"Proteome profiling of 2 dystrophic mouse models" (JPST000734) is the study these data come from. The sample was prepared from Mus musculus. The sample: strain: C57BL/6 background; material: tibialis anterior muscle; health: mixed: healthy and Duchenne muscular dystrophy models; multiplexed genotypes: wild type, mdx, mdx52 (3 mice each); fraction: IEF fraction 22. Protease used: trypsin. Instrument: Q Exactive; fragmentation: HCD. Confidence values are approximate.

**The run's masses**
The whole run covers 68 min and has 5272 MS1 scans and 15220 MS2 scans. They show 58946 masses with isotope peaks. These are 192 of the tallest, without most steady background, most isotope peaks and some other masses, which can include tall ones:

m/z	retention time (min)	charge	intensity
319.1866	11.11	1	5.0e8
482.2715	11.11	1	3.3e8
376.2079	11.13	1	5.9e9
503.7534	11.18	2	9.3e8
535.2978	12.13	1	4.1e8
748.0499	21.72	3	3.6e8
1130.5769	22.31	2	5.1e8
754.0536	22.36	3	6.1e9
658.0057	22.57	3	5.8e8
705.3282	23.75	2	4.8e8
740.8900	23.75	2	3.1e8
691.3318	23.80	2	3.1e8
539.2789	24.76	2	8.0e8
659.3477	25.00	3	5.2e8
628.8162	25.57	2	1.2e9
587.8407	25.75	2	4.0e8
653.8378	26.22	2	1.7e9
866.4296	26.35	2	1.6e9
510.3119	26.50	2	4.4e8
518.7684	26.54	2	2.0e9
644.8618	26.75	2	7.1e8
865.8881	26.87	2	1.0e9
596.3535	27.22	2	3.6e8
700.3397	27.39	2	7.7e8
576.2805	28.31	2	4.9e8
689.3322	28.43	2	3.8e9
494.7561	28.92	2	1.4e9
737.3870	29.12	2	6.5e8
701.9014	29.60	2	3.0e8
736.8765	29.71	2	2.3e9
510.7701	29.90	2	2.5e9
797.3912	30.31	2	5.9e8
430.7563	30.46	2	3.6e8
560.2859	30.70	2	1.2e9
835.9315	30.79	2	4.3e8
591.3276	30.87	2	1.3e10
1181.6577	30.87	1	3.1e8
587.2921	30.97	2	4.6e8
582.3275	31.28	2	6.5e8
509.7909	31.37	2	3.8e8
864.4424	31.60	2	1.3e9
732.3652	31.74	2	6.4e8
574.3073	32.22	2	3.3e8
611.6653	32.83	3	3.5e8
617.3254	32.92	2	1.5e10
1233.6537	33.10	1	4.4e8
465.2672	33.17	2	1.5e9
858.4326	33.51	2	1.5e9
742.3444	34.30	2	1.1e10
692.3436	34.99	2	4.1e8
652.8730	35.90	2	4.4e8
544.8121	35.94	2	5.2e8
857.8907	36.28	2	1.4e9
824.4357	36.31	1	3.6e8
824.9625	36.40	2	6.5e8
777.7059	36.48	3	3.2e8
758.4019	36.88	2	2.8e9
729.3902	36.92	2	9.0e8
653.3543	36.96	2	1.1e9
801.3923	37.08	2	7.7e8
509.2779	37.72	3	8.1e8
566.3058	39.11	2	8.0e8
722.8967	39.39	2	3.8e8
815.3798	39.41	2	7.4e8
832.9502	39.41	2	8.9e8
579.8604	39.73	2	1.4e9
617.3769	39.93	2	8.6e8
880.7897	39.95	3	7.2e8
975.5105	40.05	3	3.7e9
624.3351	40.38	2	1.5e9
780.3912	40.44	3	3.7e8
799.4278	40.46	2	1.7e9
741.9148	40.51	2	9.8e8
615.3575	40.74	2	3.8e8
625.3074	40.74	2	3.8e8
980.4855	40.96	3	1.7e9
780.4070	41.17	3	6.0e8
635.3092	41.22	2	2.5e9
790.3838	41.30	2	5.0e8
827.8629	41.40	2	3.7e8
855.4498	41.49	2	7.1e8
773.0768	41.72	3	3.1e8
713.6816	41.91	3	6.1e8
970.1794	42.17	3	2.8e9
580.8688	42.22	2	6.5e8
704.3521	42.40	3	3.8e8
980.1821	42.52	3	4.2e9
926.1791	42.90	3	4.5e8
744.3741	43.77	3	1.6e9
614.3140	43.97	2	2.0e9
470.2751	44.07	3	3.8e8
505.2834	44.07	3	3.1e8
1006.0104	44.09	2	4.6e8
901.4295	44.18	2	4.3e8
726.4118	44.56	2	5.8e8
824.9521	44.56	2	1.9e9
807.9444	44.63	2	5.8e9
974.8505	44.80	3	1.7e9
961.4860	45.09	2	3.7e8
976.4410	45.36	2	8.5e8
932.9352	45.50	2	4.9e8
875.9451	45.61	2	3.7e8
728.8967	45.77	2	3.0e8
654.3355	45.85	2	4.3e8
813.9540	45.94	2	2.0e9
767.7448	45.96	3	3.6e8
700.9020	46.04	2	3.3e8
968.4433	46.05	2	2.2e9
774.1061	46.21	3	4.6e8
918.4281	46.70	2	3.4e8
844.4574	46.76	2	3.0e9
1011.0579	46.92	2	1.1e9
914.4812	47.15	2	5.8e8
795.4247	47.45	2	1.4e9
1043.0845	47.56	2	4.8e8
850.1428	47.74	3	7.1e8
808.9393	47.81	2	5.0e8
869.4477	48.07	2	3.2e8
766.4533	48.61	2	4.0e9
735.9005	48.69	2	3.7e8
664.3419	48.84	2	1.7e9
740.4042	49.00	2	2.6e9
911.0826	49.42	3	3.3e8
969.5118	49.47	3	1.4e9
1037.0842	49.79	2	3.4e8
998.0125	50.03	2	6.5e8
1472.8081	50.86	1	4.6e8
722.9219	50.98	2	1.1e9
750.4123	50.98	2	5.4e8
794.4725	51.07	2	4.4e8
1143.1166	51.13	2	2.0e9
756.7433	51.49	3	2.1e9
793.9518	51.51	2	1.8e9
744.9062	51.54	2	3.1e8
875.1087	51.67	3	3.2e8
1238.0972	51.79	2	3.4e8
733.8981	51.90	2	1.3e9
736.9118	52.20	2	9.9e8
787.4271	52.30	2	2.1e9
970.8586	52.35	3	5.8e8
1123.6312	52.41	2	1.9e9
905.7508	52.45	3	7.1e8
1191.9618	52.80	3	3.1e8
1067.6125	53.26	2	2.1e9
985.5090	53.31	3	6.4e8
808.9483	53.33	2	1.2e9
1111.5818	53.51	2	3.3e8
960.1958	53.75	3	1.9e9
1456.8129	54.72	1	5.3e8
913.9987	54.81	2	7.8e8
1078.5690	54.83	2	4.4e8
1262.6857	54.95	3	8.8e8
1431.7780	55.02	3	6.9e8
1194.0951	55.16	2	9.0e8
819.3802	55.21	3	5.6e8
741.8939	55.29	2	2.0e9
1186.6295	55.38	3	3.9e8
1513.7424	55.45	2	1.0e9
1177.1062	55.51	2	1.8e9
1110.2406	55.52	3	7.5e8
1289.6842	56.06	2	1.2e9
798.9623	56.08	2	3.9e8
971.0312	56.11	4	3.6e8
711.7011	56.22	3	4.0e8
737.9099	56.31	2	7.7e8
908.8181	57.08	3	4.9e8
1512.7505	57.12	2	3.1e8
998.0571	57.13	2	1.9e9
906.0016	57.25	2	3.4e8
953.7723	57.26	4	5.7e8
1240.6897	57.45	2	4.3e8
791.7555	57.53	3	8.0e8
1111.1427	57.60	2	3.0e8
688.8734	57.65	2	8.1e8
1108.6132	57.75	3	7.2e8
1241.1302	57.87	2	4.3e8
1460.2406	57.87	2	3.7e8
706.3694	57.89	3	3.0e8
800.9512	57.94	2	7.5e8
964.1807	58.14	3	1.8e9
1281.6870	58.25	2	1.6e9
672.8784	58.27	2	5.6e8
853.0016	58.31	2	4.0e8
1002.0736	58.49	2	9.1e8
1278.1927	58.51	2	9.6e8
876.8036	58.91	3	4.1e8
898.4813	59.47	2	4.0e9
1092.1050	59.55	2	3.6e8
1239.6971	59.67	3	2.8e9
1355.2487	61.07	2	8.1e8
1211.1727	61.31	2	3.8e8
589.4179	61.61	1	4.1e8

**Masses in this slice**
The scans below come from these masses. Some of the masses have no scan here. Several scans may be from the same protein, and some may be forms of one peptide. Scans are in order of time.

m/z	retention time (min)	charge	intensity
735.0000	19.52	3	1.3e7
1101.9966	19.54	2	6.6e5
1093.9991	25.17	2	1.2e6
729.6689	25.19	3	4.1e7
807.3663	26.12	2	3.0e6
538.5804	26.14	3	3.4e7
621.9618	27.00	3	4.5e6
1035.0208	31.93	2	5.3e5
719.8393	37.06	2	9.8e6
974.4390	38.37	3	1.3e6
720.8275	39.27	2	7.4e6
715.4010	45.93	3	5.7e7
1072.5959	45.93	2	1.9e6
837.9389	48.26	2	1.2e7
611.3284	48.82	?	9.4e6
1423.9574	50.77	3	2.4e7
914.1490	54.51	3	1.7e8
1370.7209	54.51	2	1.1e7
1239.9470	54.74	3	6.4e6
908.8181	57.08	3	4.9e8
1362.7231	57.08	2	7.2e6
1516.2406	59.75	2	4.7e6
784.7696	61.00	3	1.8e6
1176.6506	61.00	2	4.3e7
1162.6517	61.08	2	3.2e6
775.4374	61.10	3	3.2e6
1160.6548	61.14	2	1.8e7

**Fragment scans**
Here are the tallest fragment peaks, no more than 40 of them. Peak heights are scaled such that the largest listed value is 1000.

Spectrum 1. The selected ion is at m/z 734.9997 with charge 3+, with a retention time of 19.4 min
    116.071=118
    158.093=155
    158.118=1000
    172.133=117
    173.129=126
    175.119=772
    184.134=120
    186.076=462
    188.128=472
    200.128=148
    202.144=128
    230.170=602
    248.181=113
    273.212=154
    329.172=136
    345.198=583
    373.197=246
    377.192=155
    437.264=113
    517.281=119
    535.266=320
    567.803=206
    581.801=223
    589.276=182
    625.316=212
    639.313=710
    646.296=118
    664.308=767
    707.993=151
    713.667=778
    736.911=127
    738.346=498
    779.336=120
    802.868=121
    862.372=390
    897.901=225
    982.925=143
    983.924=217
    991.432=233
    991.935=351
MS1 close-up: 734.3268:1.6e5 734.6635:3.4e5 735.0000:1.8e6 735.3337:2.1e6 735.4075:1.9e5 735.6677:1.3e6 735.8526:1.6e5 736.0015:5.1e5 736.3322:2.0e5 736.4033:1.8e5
Suggested sequence: [+229.1629]-DGK[+229.1629]NC[+57.0215]EDM[+15.9949]DEC[+57.0215]SIR (prob. 0.99)
From: Fibrillin-1 (Fbn1, Q61554)
Marked peaks: 175.119 [y1] | 535.266 [y4] | 664.308 [y5] | 779.336 [y6] | 345.198 [b1] | 437.264 [b4^2+] | 517.281 [b5^2+] | 581.801 [b6^2+] | 639.313 [b7^2+] | 158.093 [y1-NH3] | 646.296 [y5-H2O] | 862.372 [y7-CH4SO] | 713.667 [prec-CH4SO^3+] | 230.170 [cleaved tag]

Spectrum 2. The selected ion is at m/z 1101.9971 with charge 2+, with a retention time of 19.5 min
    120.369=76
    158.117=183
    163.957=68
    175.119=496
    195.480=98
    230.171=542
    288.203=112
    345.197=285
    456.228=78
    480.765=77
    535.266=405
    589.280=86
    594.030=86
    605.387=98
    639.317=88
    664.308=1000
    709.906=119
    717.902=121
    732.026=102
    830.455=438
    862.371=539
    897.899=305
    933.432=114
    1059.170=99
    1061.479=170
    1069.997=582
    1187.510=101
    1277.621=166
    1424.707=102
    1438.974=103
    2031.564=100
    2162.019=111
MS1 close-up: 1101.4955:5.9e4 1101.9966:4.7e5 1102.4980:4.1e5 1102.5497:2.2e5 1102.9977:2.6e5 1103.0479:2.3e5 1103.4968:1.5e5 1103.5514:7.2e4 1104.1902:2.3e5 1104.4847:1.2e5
The same neutral mass as scan 1, in a different charge state and at about the same time. Recurring here: scan 1's b1, b7^2+, y1, y4 and y5.
Suggested sequence: [+229.1629]-DGK[+229.1629]NC[+57.0215]EDM[+15.9949]DEC[+57.0215]SIR (prob. 0.90)
From: Fibrillin-1 (Fbn1, Q61554)
Marked peaks: 175.119 [y1] | 288.203 [y2] | 535.266 [y4] | 664.308 [y5] | 345.197 [b1] | 1277.621 [b7] | 639.317 [b7^2+] | 862.371 [y7-CH4SO] | 1069.997 [prec-CH4SO^2+] | 230.171 [cleaved tag]

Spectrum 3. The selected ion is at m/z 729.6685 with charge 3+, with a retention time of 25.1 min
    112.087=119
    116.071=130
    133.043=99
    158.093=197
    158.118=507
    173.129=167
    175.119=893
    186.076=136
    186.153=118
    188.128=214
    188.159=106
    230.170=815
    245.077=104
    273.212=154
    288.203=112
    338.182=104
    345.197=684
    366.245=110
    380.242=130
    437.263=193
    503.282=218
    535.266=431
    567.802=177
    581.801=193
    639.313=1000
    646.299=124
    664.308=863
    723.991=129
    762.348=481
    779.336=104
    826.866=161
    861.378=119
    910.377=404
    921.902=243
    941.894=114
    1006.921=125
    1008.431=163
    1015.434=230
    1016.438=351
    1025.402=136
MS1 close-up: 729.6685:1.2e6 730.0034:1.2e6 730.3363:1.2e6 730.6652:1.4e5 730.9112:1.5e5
Against scan 1, the neutral mass is about 15.99 Da lighter. Recurring here: scan 1's b1, b4^2+, b6^2+, b7^2+, y1, y4, y5 and y6.
Suggested sequence: [+229.1629]-DGK[+229.1629]NC[+57.0215]EDMDEC[+57.0215]SIR (prob. 0.99)
From: Fibrillin-1 (Fbn1, Q61554)
Marked peaks: 175.119 [y1] | 288.203 [y2] | 535.266 [y4] | 664.308 [y5] | 779.336 [y6] | 910.377 [y7] | 1025.402 [y8] | 921.902 [y13^2+] | 345.197 [b1] | 380.242 [b3^2+] | 437.263 [b4^2+] | 581.801 [b6^2+] | 639.313 [b7^2+] | 762.348 [b9^2+] | 826.866 [b10^2+] | 158.093 [y1-NH3] | 646.299 [y5-H2O] | 941.894 [b12-NH3^2+] | 723.991 [prec-NH3^3+] | 245.077 [int(ED)] | 112.087 [immonium R-NH3] | 133.043 [immonium C(cam)] | 230.170 [cleaved tag]

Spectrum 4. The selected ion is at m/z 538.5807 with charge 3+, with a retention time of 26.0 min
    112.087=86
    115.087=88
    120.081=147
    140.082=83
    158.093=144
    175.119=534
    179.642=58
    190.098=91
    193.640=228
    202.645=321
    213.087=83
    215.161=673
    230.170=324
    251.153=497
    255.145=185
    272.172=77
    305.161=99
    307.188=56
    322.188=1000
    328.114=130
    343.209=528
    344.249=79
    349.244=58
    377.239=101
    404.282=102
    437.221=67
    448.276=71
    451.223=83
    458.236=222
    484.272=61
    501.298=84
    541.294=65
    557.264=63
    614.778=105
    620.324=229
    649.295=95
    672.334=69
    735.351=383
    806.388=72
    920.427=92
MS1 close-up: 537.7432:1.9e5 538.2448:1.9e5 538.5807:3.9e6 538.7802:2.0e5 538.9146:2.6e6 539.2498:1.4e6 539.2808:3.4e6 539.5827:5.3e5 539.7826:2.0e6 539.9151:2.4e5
Suggested sequence: [+229.1629]-RN[+0.9840]GMM[+15.9949]EPDDFR (prob. 0.90); or [+229.1629]-RN[+0.9840]GM[+15.9949]MEPDDFR (prob. 0.05)
From: Alpha-actinin-3 (Actn3, O88990)
Marked peaks (best match): 175.119 [y1] | 322.188 [y2] | 649.295 [y5] | 193.640 [b1^2+] | 501.298 [b2] | 251.153 [b2^2+] | 158.093 [y1-NH3] | 305.161 [y2-NH3] | 484.272 [b2-NH3] | 541.294 [b3-NH3] | 672.334 [b4-NH3] | 213.087 [int(PD)] | 328.114 [int(PDD)] | 112.087 [immonium R-NH3] | 120.081 [immonium F] | 230.170 [cleaved tag]

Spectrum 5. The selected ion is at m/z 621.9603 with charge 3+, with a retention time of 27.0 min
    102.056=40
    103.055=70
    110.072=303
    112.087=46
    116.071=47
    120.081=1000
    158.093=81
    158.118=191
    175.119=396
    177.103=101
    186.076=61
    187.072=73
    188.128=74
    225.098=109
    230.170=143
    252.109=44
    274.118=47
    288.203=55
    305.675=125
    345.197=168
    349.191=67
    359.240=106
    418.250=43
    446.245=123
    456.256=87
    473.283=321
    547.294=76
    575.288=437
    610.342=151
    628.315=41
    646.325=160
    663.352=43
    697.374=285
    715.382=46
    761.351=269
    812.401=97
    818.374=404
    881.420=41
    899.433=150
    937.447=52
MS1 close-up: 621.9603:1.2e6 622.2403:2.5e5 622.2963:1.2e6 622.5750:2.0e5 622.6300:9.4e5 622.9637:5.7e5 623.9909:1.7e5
Suggested sequence: [+229.1629]-DTEAN[+0.9840]GFSDSHNALR (prob. 0.99)
From: Nuclear pore membrane glycoprotein 210 (Nup210, Q9QY81)
Marked peaks: 175.119 [y1] | 288.203 [y2] | 359.240 [y3] | 473.283 [y4] | 610.342 [y5] | 305.675 [y5^2+] | 697.374 [y6] | 349.191 [y6^2+] | 812.401 [y7] | 899.433 [y8] | 345.197 [b1] | 446.245 [b2] | 575.288 [b3] | 646.325 [b4] | 761.351 [b5] | 818.374 [b6] | 158.093 [y1-NH3] | 456.256 [y4-NH3] | 881.420 [y8-H2O] | 628.315 [b4-H2O] | 418.250 [a2] | 547.294 [a3] | 187.072 [int(AN[+0.9840])] | 225.098 [int(SH)] | 252.109 [int(HN)] | 102.056 [immonium E] | 110.072 [immonium H] | 112.087 [immonium R-NH3] | 120.081 [immonium F] | 230.170 [cleaved tag]

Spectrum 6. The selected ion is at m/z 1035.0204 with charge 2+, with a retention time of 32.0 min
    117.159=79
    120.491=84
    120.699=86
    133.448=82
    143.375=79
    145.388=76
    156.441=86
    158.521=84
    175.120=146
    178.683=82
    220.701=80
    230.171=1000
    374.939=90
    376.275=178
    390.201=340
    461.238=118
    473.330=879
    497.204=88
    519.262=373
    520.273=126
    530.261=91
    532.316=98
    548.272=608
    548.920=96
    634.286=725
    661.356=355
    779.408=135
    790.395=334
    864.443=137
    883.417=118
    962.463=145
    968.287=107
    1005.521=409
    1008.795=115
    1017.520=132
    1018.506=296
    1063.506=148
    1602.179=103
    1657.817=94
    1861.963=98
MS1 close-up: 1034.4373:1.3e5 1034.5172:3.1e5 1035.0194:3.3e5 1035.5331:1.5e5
Suggested sequence: [+229.1629]-SSDDLTNTPC[+57.0215]TSSPK[+229.1629] as its M+1 isotope (prob. 0.90)
From: Alpha-protein kinase 2 (Alpk2, Q91ZB0)
Marked peaks: 376.275 [y1] | 473.330 [y2] | 1005.521 [y7] | 519.262 [b3] | 634.286 [b4] | 962.463 [b7] | 1063.506 [b8] | 230.171 [cleaved tag]

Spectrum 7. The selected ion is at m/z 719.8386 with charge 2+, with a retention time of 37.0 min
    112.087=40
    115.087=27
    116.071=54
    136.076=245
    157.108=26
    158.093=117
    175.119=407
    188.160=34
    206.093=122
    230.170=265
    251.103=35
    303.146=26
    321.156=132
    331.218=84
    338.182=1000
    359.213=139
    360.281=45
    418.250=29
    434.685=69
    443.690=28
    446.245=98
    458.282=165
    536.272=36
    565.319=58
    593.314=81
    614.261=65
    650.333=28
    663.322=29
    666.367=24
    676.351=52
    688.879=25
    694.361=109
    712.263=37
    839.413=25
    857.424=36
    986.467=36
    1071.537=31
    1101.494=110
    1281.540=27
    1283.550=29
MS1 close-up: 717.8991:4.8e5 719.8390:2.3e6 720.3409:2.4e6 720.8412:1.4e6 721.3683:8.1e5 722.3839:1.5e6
Suggested sequence: [+229.1629]-ESFTYEDYR (prob. 0.99)
From: Actin-histidine N-methyltransferase (Setd3, Q91WC0)
Marked peaks: 175.119 [y1] | 338.182 [y2] | 359.213 [b1] | 446.245 [b2] | 593.314 [b3] | 694.361 [b4] | 857.424 [b5] | 986.467 [b6] | 1101.494 [b7] | 157.108 [y1-H2O] | 158.093 [y1-NH3] | 321.156 [y2-NH3] | 676.351 [b4-H2O] | 839.413 [b5-H2O] | 331.218 [a1] | 418.250 [a2] | 565.319 [a3] | 666.367 [a4] | 112.087 [immonium R-NH3] | 136.076 [immonium Y] | 230.170 [cleaved tag]

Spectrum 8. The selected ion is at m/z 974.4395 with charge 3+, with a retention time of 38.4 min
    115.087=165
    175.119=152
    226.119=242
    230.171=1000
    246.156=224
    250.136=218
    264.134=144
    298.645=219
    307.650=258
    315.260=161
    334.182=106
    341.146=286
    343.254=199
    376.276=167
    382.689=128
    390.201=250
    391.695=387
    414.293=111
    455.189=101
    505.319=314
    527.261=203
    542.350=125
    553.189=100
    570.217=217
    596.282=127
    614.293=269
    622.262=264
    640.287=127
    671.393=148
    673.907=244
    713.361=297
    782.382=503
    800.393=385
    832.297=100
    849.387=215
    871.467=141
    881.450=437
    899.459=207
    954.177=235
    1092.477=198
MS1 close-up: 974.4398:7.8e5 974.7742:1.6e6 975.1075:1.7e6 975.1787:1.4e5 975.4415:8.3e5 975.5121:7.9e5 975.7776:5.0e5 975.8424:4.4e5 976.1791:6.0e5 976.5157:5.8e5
Suggested sequence: [+229.1629]-C[+57.0215]HSVSVPQDNDFDVGADQVSC[+57.0215]EAR (prob. 0.99)
From: Alpha-protein kinase 2 (Alpk2, Q91ZB0)
Marked peaks: 175.119 [y1] | 246.156 [y2] | 622.262 [y5] | 849.387 [y7] | 1092.477 [y10] | 596.282 [y11^2+] | 390.201 [b1] | 527.261 [b2] | 264.134 [b2^2+] | 614.293 [b3] | 307.650 [b3^2+] | 713.361 [b4] | 800.393 [b5] | 899.459 [b6] | 298.645 [b3-H2O^2+] | 782.382 [b5-H2O] | 391.695 [b5-H2O^2+] | 881.450 [b6-H2O] | 871.467 [a6] | 226.119 [int(PQ)] | 341.146 [int(PQD)] | 455.189 [int(PQDN)] | 570.217 [int(PQDND)] | 230.171 [cleaved tag]

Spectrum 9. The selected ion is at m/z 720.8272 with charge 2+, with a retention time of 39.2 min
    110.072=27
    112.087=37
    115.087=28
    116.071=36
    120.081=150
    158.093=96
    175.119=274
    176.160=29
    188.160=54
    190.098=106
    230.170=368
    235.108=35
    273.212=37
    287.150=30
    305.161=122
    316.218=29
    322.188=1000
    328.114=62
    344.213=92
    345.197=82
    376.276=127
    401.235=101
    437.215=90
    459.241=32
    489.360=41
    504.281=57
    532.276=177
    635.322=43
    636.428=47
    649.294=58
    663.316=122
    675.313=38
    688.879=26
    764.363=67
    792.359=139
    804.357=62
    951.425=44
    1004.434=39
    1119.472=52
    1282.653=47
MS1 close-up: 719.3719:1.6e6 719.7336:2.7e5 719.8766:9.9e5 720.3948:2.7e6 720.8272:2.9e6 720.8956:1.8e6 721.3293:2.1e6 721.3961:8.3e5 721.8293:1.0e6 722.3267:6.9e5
Against scan 4, this peptide measures about 173.08 Da lighter. Shared peaks include scan 4's y1, y2 and y5.
Suggested sequence: [+229.1629]-NGMMEPDDFR (prob. 0.99)
From: Alpha-actinin-3 (Actn3, O88990)
Marked peaks: 175.119 [y1] | 322.188 [y2] | 437.215 [y3] | 649.294 [y5] | 344.213 [b1] | 401.235 [b2] | 532.276 [b3] | 663.316 [b4] | 792.359 [b5] | 1004.434 [b7] | 1119.472 [b8] | 158.093 [y1-NH3] | 305.161 [y2-NH3] | 316.218 [a1] | 504.281 [a3] | 635.322 [a4] | 764.363 [a5] | 328.114 [int(PDD)] | 112.087 [immonium R-NH3] | 120.081 [immonium F] | 230.170 [cleaved tag]
Looks chimeric with: [+229.1629]-DNSEEFLK[+229.1629], 2+, precursor 720.39. Ions: 376.276 [y1] | 459.241 [b2] | 489.360 [y2] | 636.428 [y3] | 675.313 [b4] | 804.357 [b5] | 951.425 [b6]

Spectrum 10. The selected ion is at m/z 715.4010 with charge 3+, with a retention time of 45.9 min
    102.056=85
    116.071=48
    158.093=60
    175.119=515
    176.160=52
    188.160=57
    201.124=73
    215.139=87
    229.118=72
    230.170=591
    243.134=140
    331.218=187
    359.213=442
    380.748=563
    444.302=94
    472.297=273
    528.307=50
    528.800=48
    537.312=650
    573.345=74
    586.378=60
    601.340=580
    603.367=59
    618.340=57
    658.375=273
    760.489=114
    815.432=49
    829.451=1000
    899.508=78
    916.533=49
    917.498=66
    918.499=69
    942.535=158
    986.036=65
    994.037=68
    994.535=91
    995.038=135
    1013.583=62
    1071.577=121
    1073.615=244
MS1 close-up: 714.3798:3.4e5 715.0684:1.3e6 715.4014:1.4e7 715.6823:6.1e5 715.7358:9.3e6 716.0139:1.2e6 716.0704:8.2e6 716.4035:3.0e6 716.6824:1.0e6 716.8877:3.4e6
Suggested sequence: [+229.1629]-EIEIDIEPTDK[+229.1629]VER (prob. 0.99)
From: Ubiquitin-like protein NEDD8 (Nedd8, P29595)
Marked peaks: 175.119 [y1] | 760.489 [y4] | 380.748 [y4^2+] | 1073.615 [y7] | 537.312 [y7^2+] | 658.375 [y9^2+] | 359.213 [b1] | 472.297 [b2] | 601.340 [b3] | 829.451 [b5] | 942.535 [b6] | 1071.577 [b7] | 158.093 [y1-NH3] | 528.307 [y7-H2O^2+] | 528.800 [y7-NH3^2+] | 331.218 [a1] | 444.302 [a2] | 573.345 [a3] | 201.124 [int(ID-CO)] | 215.139 [int(IE-CO)] | 229.118 [int(ID)] | 243.134 [int(IE)] | 586.378 [int(K[+229.1629]VE)] | 899.508 [int(PTDK[+229.1629]VE)] | 102.056 [immonium E] | 230.170 [cleaved tag]

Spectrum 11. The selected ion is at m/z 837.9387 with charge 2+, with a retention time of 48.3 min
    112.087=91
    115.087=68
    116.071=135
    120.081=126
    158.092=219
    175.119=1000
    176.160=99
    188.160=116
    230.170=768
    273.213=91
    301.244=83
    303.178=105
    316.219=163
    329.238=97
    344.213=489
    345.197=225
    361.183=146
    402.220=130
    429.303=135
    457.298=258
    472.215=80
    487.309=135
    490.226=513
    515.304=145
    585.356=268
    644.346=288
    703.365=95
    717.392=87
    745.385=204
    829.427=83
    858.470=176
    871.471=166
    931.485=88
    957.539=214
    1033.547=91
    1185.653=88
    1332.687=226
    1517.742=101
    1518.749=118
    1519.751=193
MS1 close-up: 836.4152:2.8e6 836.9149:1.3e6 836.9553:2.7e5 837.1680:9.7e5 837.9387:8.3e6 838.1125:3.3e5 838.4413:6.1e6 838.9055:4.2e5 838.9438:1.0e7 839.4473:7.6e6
Suggested sequence: [+229.1629]-NLQC[+57.0215]LVIDEADR (prob. 0.99)
From: ATP-dependent RNA helicase DDX18 (Ddx18, Q8K363)
Marked peaks: 175.119 [y1] | 361.183 [y3] | 490.226 [y4] | 344.213 [b1] | 457.298 [b2] | 585.356 [b3] | 745.385 [b4] | 858.470 [b5] | 957.539 [b6] | 1185.653 [b8] | 158.092 [y1-NH3] | 472.215 [y4-H2O] | 316.219 [a1] | 429.303 [a2] | 717.392 [a4] | 829.427 [prec-NH3^2+] | 112.087 [immonium R-NH3] | 230.170 [cleaved tag]

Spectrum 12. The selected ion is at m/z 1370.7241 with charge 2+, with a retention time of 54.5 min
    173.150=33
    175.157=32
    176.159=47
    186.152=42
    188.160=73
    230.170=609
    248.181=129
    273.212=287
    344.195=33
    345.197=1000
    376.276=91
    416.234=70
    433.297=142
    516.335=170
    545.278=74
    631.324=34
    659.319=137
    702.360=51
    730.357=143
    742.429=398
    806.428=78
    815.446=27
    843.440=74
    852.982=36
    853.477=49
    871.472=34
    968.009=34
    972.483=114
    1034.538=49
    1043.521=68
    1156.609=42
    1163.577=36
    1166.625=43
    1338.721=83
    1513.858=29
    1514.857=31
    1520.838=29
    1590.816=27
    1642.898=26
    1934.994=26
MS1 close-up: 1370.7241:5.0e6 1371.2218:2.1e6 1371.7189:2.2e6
Suggested sequence: [+229.1629]-N[+0.9840]AENAIEALK[+229.1629]EYEPEM[+15.9949]GK[+229.1629] (prob. 0.85); or [+229.1629]-N[+0.9840]AENAIEALK[+229.1629]EYEP[+15.9949]EMGK[+229.1629] (prob. 0.10)
From: Sarcoplasmic/endoplasmic reticulum calcium ATPase 1 (Atp2a1, Q8R429) (or a close relative)
Marked peaks (best match): 376.276 [y1] | 433.297 [y2] | 806.428 [y5] | 345.197 [b1] | 416.234 [b2] | 545.278 [b3] | 659.319 [b4] | 730.357 [b5] | 843.440 [b6] | 972.483 [b7] | 1043.521 [b8] | 1156.609 [b9] | 1513.858 [b10] | 1642.898 [b11] | 1934.994 [b13] | 968.009 [b13^2+] | 516.335 [y3-CH4SO] | 742.429 [y5-CH4SO] | 871.472 [y6-CH4SO] | 1034.538 [y7-CH4SO] | 1163.577 [y8-CH4SO] | 1520.838 [y9-CH4SO] | 631.324 [a4] | 702.360 [a5] | 815.446 [a6] | 1338.721 [prec-CH4SO^2+] | 230.170 [cleaved tag] | 1514.857 [b10 M+1]

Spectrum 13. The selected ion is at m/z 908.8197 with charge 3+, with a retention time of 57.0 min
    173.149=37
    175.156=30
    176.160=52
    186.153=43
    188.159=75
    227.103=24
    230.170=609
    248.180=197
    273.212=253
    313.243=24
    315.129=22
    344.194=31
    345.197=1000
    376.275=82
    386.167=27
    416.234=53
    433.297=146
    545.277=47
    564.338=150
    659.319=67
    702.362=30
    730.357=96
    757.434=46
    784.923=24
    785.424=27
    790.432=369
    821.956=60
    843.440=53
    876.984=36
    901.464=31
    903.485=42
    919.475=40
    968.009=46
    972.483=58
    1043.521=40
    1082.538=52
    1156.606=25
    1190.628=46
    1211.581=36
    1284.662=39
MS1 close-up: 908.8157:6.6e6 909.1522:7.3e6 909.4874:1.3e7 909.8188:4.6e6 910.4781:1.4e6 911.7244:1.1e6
Compared with scan 12, this peptide measures about 16.00 Da lighter. The peaks in common include scan 12's b5, b6, b7, b8, b9, b13^2+, y1 and y2. Moved by the same mass: that scan's y5 to 790.432.
Suggested sequence: [+229.1629]-N[+0.9840]AENAIEALK[+229.1629]EYEPEMGK[+229.1629] (prob. 0.99)
From: Sarcoplasmic/endoplasmic reticulum calcium ATPase 1 (Atp2a1, Q8R429) (or a close relative)
Marked peaks: 376.275 [y1] | 433.297 [y2] | 564.338 [y3] | 790.432 [y5] | 919.475 [y6] | 1082.538 [y7] | 1211.581 [y8] | 784.923 [y9^2+] | 876.984 [y11^2+] | 1190.628 [y17^2+] | 345.197 [b1] | 416.234 [b2] | 545.277 [b3] | 659.319 [b4] | 730.357 [b5] | 843.440 [b6] | 972.483 [b7] | 1043.521 [b8] | 1156.606 [b9] | 757.434 [b10^2+] | 821.956 [b11^2+] | 903.485 [b12^2+] | 968.009 [b13^2+] | 901.464 [y6-H2O] | 702.362 [a5] | 227.103 [int(EP)] | 315.129 [int(AEN)] | 386.167 [int(AENA)] | 230.170 [cleaved tag] | 785.424 [y9^2+ M+1]

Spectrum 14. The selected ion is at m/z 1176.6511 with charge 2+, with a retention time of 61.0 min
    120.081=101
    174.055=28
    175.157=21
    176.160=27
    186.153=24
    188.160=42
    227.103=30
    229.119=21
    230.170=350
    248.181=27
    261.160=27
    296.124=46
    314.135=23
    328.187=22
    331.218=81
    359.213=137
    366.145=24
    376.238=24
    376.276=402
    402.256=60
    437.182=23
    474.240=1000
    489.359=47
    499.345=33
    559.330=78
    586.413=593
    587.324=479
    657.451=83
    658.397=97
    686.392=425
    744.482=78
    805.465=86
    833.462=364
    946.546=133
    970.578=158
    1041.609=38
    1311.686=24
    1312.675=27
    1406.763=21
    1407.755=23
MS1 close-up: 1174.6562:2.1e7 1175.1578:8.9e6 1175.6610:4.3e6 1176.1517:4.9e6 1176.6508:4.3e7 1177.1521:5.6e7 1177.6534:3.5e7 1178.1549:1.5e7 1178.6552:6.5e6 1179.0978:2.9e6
Suggested sequence: [+229.1629]-EDLVFIFW[+31.9898]APESAPLK[+229.1629] (prob. 0.90)
From: Cofilin-2 (Cfl2, P45591)
Marked peaks: 376.276 [y1] | 489.359 [y2] | 586.413 [y3] | 657.451 [y4] | 744.482 [y5] | 970.578 [y7] | 1041.609 [y8] | 1406.763 [y10] | 359.213 [b1] | 474.240 [b2] | 587.324 [b3] | 686.392 [b4] | 833.462 [b5] | 946.546 [b6] | 1311.686 [b8] | 331.218 [a1] | 559.330 [a3] | 658.397 [a4] | 805.465 [a5] | 227.103 [int(PE)] | 229.119 [int(DL)] | 261.160 [int(FI)] | 296.124 [int(PES-H2O)] | 314.135 [int(PES)] | 328.187 [int(DLV)] | 366.145 [int(FW[+31.9898])] | 437.182 [int(FW[+31.9898]A)] | 120.081 [immonium F] | 230.170 [cleaved tag] | 1407.755 [y10 M+1]

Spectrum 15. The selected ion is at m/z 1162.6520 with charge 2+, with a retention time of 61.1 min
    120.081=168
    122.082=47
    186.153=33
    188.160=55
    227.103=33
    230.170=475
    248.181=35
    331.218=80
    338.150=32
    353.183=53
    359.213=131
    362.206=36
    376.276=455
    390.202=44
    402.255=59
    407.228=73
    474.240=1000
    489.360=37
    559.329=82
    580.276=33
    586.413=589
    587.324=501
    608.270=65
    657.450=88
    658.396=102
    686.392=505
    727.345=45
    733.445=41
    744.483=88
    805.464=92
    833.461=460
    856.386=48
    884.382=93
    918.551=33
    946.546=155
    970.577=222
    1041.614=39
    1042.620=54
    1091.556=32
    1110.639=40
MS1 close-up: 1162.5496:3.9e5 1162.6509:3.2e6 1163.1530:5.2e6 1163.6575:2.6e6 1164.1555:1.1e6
Against scan 14, the neutral mass is about 28.00 Da lighter. Shared peaks include scan 14's b6, y1, y2, y3, y4, y5, y7 and y8.
Suggested sequence: [+229.1629]-EDLVFIFW[+3.9949]APESAPLK[+229.1629] (prob. 0.90)
From: Cofilin-2 (Cfl2, P45591)
Marked peaks: 376.276 [y1] | 489.360 [y2] | 586.413 [y3] | 657.450 [y4] | 744.483 [y5] | 970.577 [y7] | 1041.614 [y8] | 359.213 [b1] | 474.240 [b2] | 587.324 [b3] | 686.392 [b4] | 833.461 [b5] | 946.546 [b6] | 331.218 [a1] | 559.329 [a3] | 658.396 [a4] | 805.464 [a5] | 918.551 [a6] | 227.103 [int(PE)] | 338.150 [int(FW[+3.9949])] | 120.081 [immonium F] | 230.170 [cleaved tag]

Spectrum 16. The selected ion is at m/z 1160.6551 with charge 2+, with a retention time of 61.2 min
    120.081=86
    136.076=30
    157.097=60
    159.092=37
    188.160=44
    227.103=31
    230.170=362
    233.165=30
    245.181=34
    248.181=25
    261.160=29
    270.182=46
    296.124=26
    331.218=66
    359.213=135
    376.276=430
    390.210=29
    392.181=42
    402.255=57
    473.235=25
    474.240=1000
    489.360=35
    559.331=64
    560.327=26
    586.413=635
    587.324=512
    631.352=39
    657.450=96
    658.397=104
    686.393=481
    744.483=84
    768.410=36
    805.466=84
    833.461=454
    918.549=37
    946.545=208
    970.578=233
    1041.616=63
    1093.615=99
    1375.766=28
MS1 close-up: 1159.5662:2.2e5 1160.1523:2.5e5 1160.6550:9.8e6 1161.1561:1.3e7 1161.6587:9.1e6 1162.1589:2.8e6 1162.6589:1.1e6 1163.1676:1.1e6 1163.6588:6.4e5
Relative to scan 15, the neutral mass is about 3.99 Da lighter. Shared peaks include scan 15's b6, y1, y2, y3, y4, y5, y7 and y8.
Suggested sequence: [+229.1629]-EDLVFIFWAPESAPLK[+229.1629] (prob. 0.99)
From: Cofilin-2 (Cfl2, P45591)
Marked peaks: 376.276 [y1] | 489.360 [y2] | 586.413 [y3] | 657.450 [y4] | 744.483 [y5] | 970.578 [y7] | 1041.616 [y8] | 359.213 [b1] | 474.240 [b2] | 587.324 [b3] | 686.393 [b4] | 833.461 [b5] | 946.545 [b6] | 1093.615 [b7] | 331.218 [a1] | 559.331 [a3] | 658.397 [a4] | 805.466 [a5] | 918.549 [a6] | 227.103 [int(PE)] | 233.165 [int(FI-CO)] | 261.160 [int(FI)] | 120.081 [immonium F] | 159.092 [immonium W] | 230.170 [cleaved tag]

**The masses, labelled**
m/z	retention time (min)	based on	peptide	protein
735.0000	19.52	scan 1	[+229.1629]-DGK[+229.1629]NC[+57.0215]EDM[+15.9949]DEC[+57.0215]SIR	Fbn1
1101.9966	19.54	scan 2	[+229.1629]-DGK[+229.1629]NC[+57.0215]EDM[+15.9949]DEC[+57.0215]SIR	Fbn1
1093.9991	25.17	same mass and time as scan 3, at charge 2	[+229.1629]-DGK[+229.1629]NC[+57.0215]EDMDEC[+57.0215]SIR	Fbn1
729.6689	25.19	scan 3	[+229.1629]-DGK[+229.1629]NC[+57.0215]EDMDEC[+57.0215]SIR	Fbn1
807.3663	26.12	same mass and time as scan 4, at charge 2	[+229.1629]-RN[+0.9840]GMM[+15.9949]EPDDFR (site uncertain)	Actn3
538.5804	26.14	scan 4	[+229.1629]-RN[+0.9840]GMM[+15.9949]EPDDFR (site uncertain)	Actn3
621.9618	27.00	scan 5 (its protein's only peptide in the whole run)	[+229.1629]-DTEAN[+0.9840]GFSDSHNALR	Nup210 (rests on one peptide)
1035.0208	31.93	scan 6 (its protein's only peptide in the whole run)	[+229.1629]-SSDDLTNTPC[+57.0215]TSSPK[+229.1629] as its M+1 isotope	Alpk2 (rests on one peptide)
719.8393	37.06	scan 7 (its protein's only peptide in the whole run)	[+229.1629]-ESFTYEDYR	Setd3 (rests on one peptide)
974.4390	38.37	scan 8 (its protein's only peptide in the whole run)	[+229.1629]-C[+57.0215]HSVSVPQDNDFDVGADQVSC[+57.0215]EAR	Alpk2 (rests on one peptide)
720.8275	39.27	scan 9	[+229.1629]-NGMMEPDDFR	Actn3
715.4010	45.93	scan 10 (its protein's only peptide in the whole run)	[+229.1629]-EIEIDIEPTDK[+229.1629]VER	Nedd8 (rests on one peptide)
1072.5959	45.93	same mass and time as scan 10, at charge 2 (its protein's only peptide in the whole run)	[+229.1629]-EIEIDIEPTDK[+229.1629]VER	Nedd8 (rests on one peptide)
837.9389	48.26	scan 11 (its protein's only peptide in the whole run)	[+229.1629]-NLQC[+57.0215]LVIDEADR	Ddx18 (rests on one peptide)
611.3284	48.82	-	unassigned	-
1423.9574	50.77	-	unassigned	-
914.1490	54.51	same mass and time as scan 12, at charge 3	[+229.1629]-N[+0.9840]AENAIEALK[+229.1629]EYEPEM[+15.9949]GK[+229.1629] (site uncertain)	Atp2a1 (or a close relative)
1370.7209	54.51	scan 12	[+229.1629]-N[+0.9840]AENAIEALK[+229.1629]EYEPEM[+15.9949]GK[+229.1629] (site uncertain)	Atp2a1 (or a close relative)
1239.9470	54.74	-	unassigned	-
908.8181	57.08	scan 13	[+229.1629]-N[+0.9840]AENAIEALK[+229.1629]EYEPEMGK[+229.1629]	Atp2a1 (or a close relative)
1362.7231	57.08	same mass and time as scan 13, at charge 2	[+229.1629]-N[+0.9840]AENAIEALK[+229.1629]EYEPEMGK[+229.1629]	Atp2a1 (or a close relative)
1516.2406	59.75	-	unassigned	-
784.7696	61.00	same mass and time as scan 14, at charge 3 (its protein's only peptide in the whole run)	[+229.1629]-EDLVFIFW[+31.9898]APESAPLK[+229.1629]	Cfl2 (rests on one peptide)
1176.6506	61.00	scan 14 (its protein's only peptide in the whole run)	[+229.1629]-EDLVFIFW[+31.9898]APESAPLK[+229.1629]	Cfl2 (rests on one peptide)
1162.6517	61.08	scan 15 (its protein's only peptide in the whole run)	[+229.1629]-EDLVFIFW[+3.9949]APESAPLK[+229.1629]	Cfl2 (rests on one peptide)
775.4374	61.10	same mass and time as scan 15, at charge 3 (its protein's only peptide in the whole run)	[+229.1629]-EDLVFIFW[+3.9949]APESAPLK[+229.1629]	Cfl2 (rests on one peptide)
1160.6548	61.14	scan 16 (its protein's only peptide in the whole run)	[+229.1629]-EDLVFIFWAPESAPLK[+229.1629]	Cfl2 (rests on one peptide)

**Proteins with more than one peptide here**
- Scans 4 and 9: 2 peptides of Alpha-actinin-3 (Actn3, O88990). These scans cover residues 775-785 of its 900 residues.
- Scans 6 and 8: 2 peptides of Alpha-protein kinase 2 (Alpk2, Q91ZB0). These scans cover residues 992-1015 and 1571-1585 of its 2144 residues.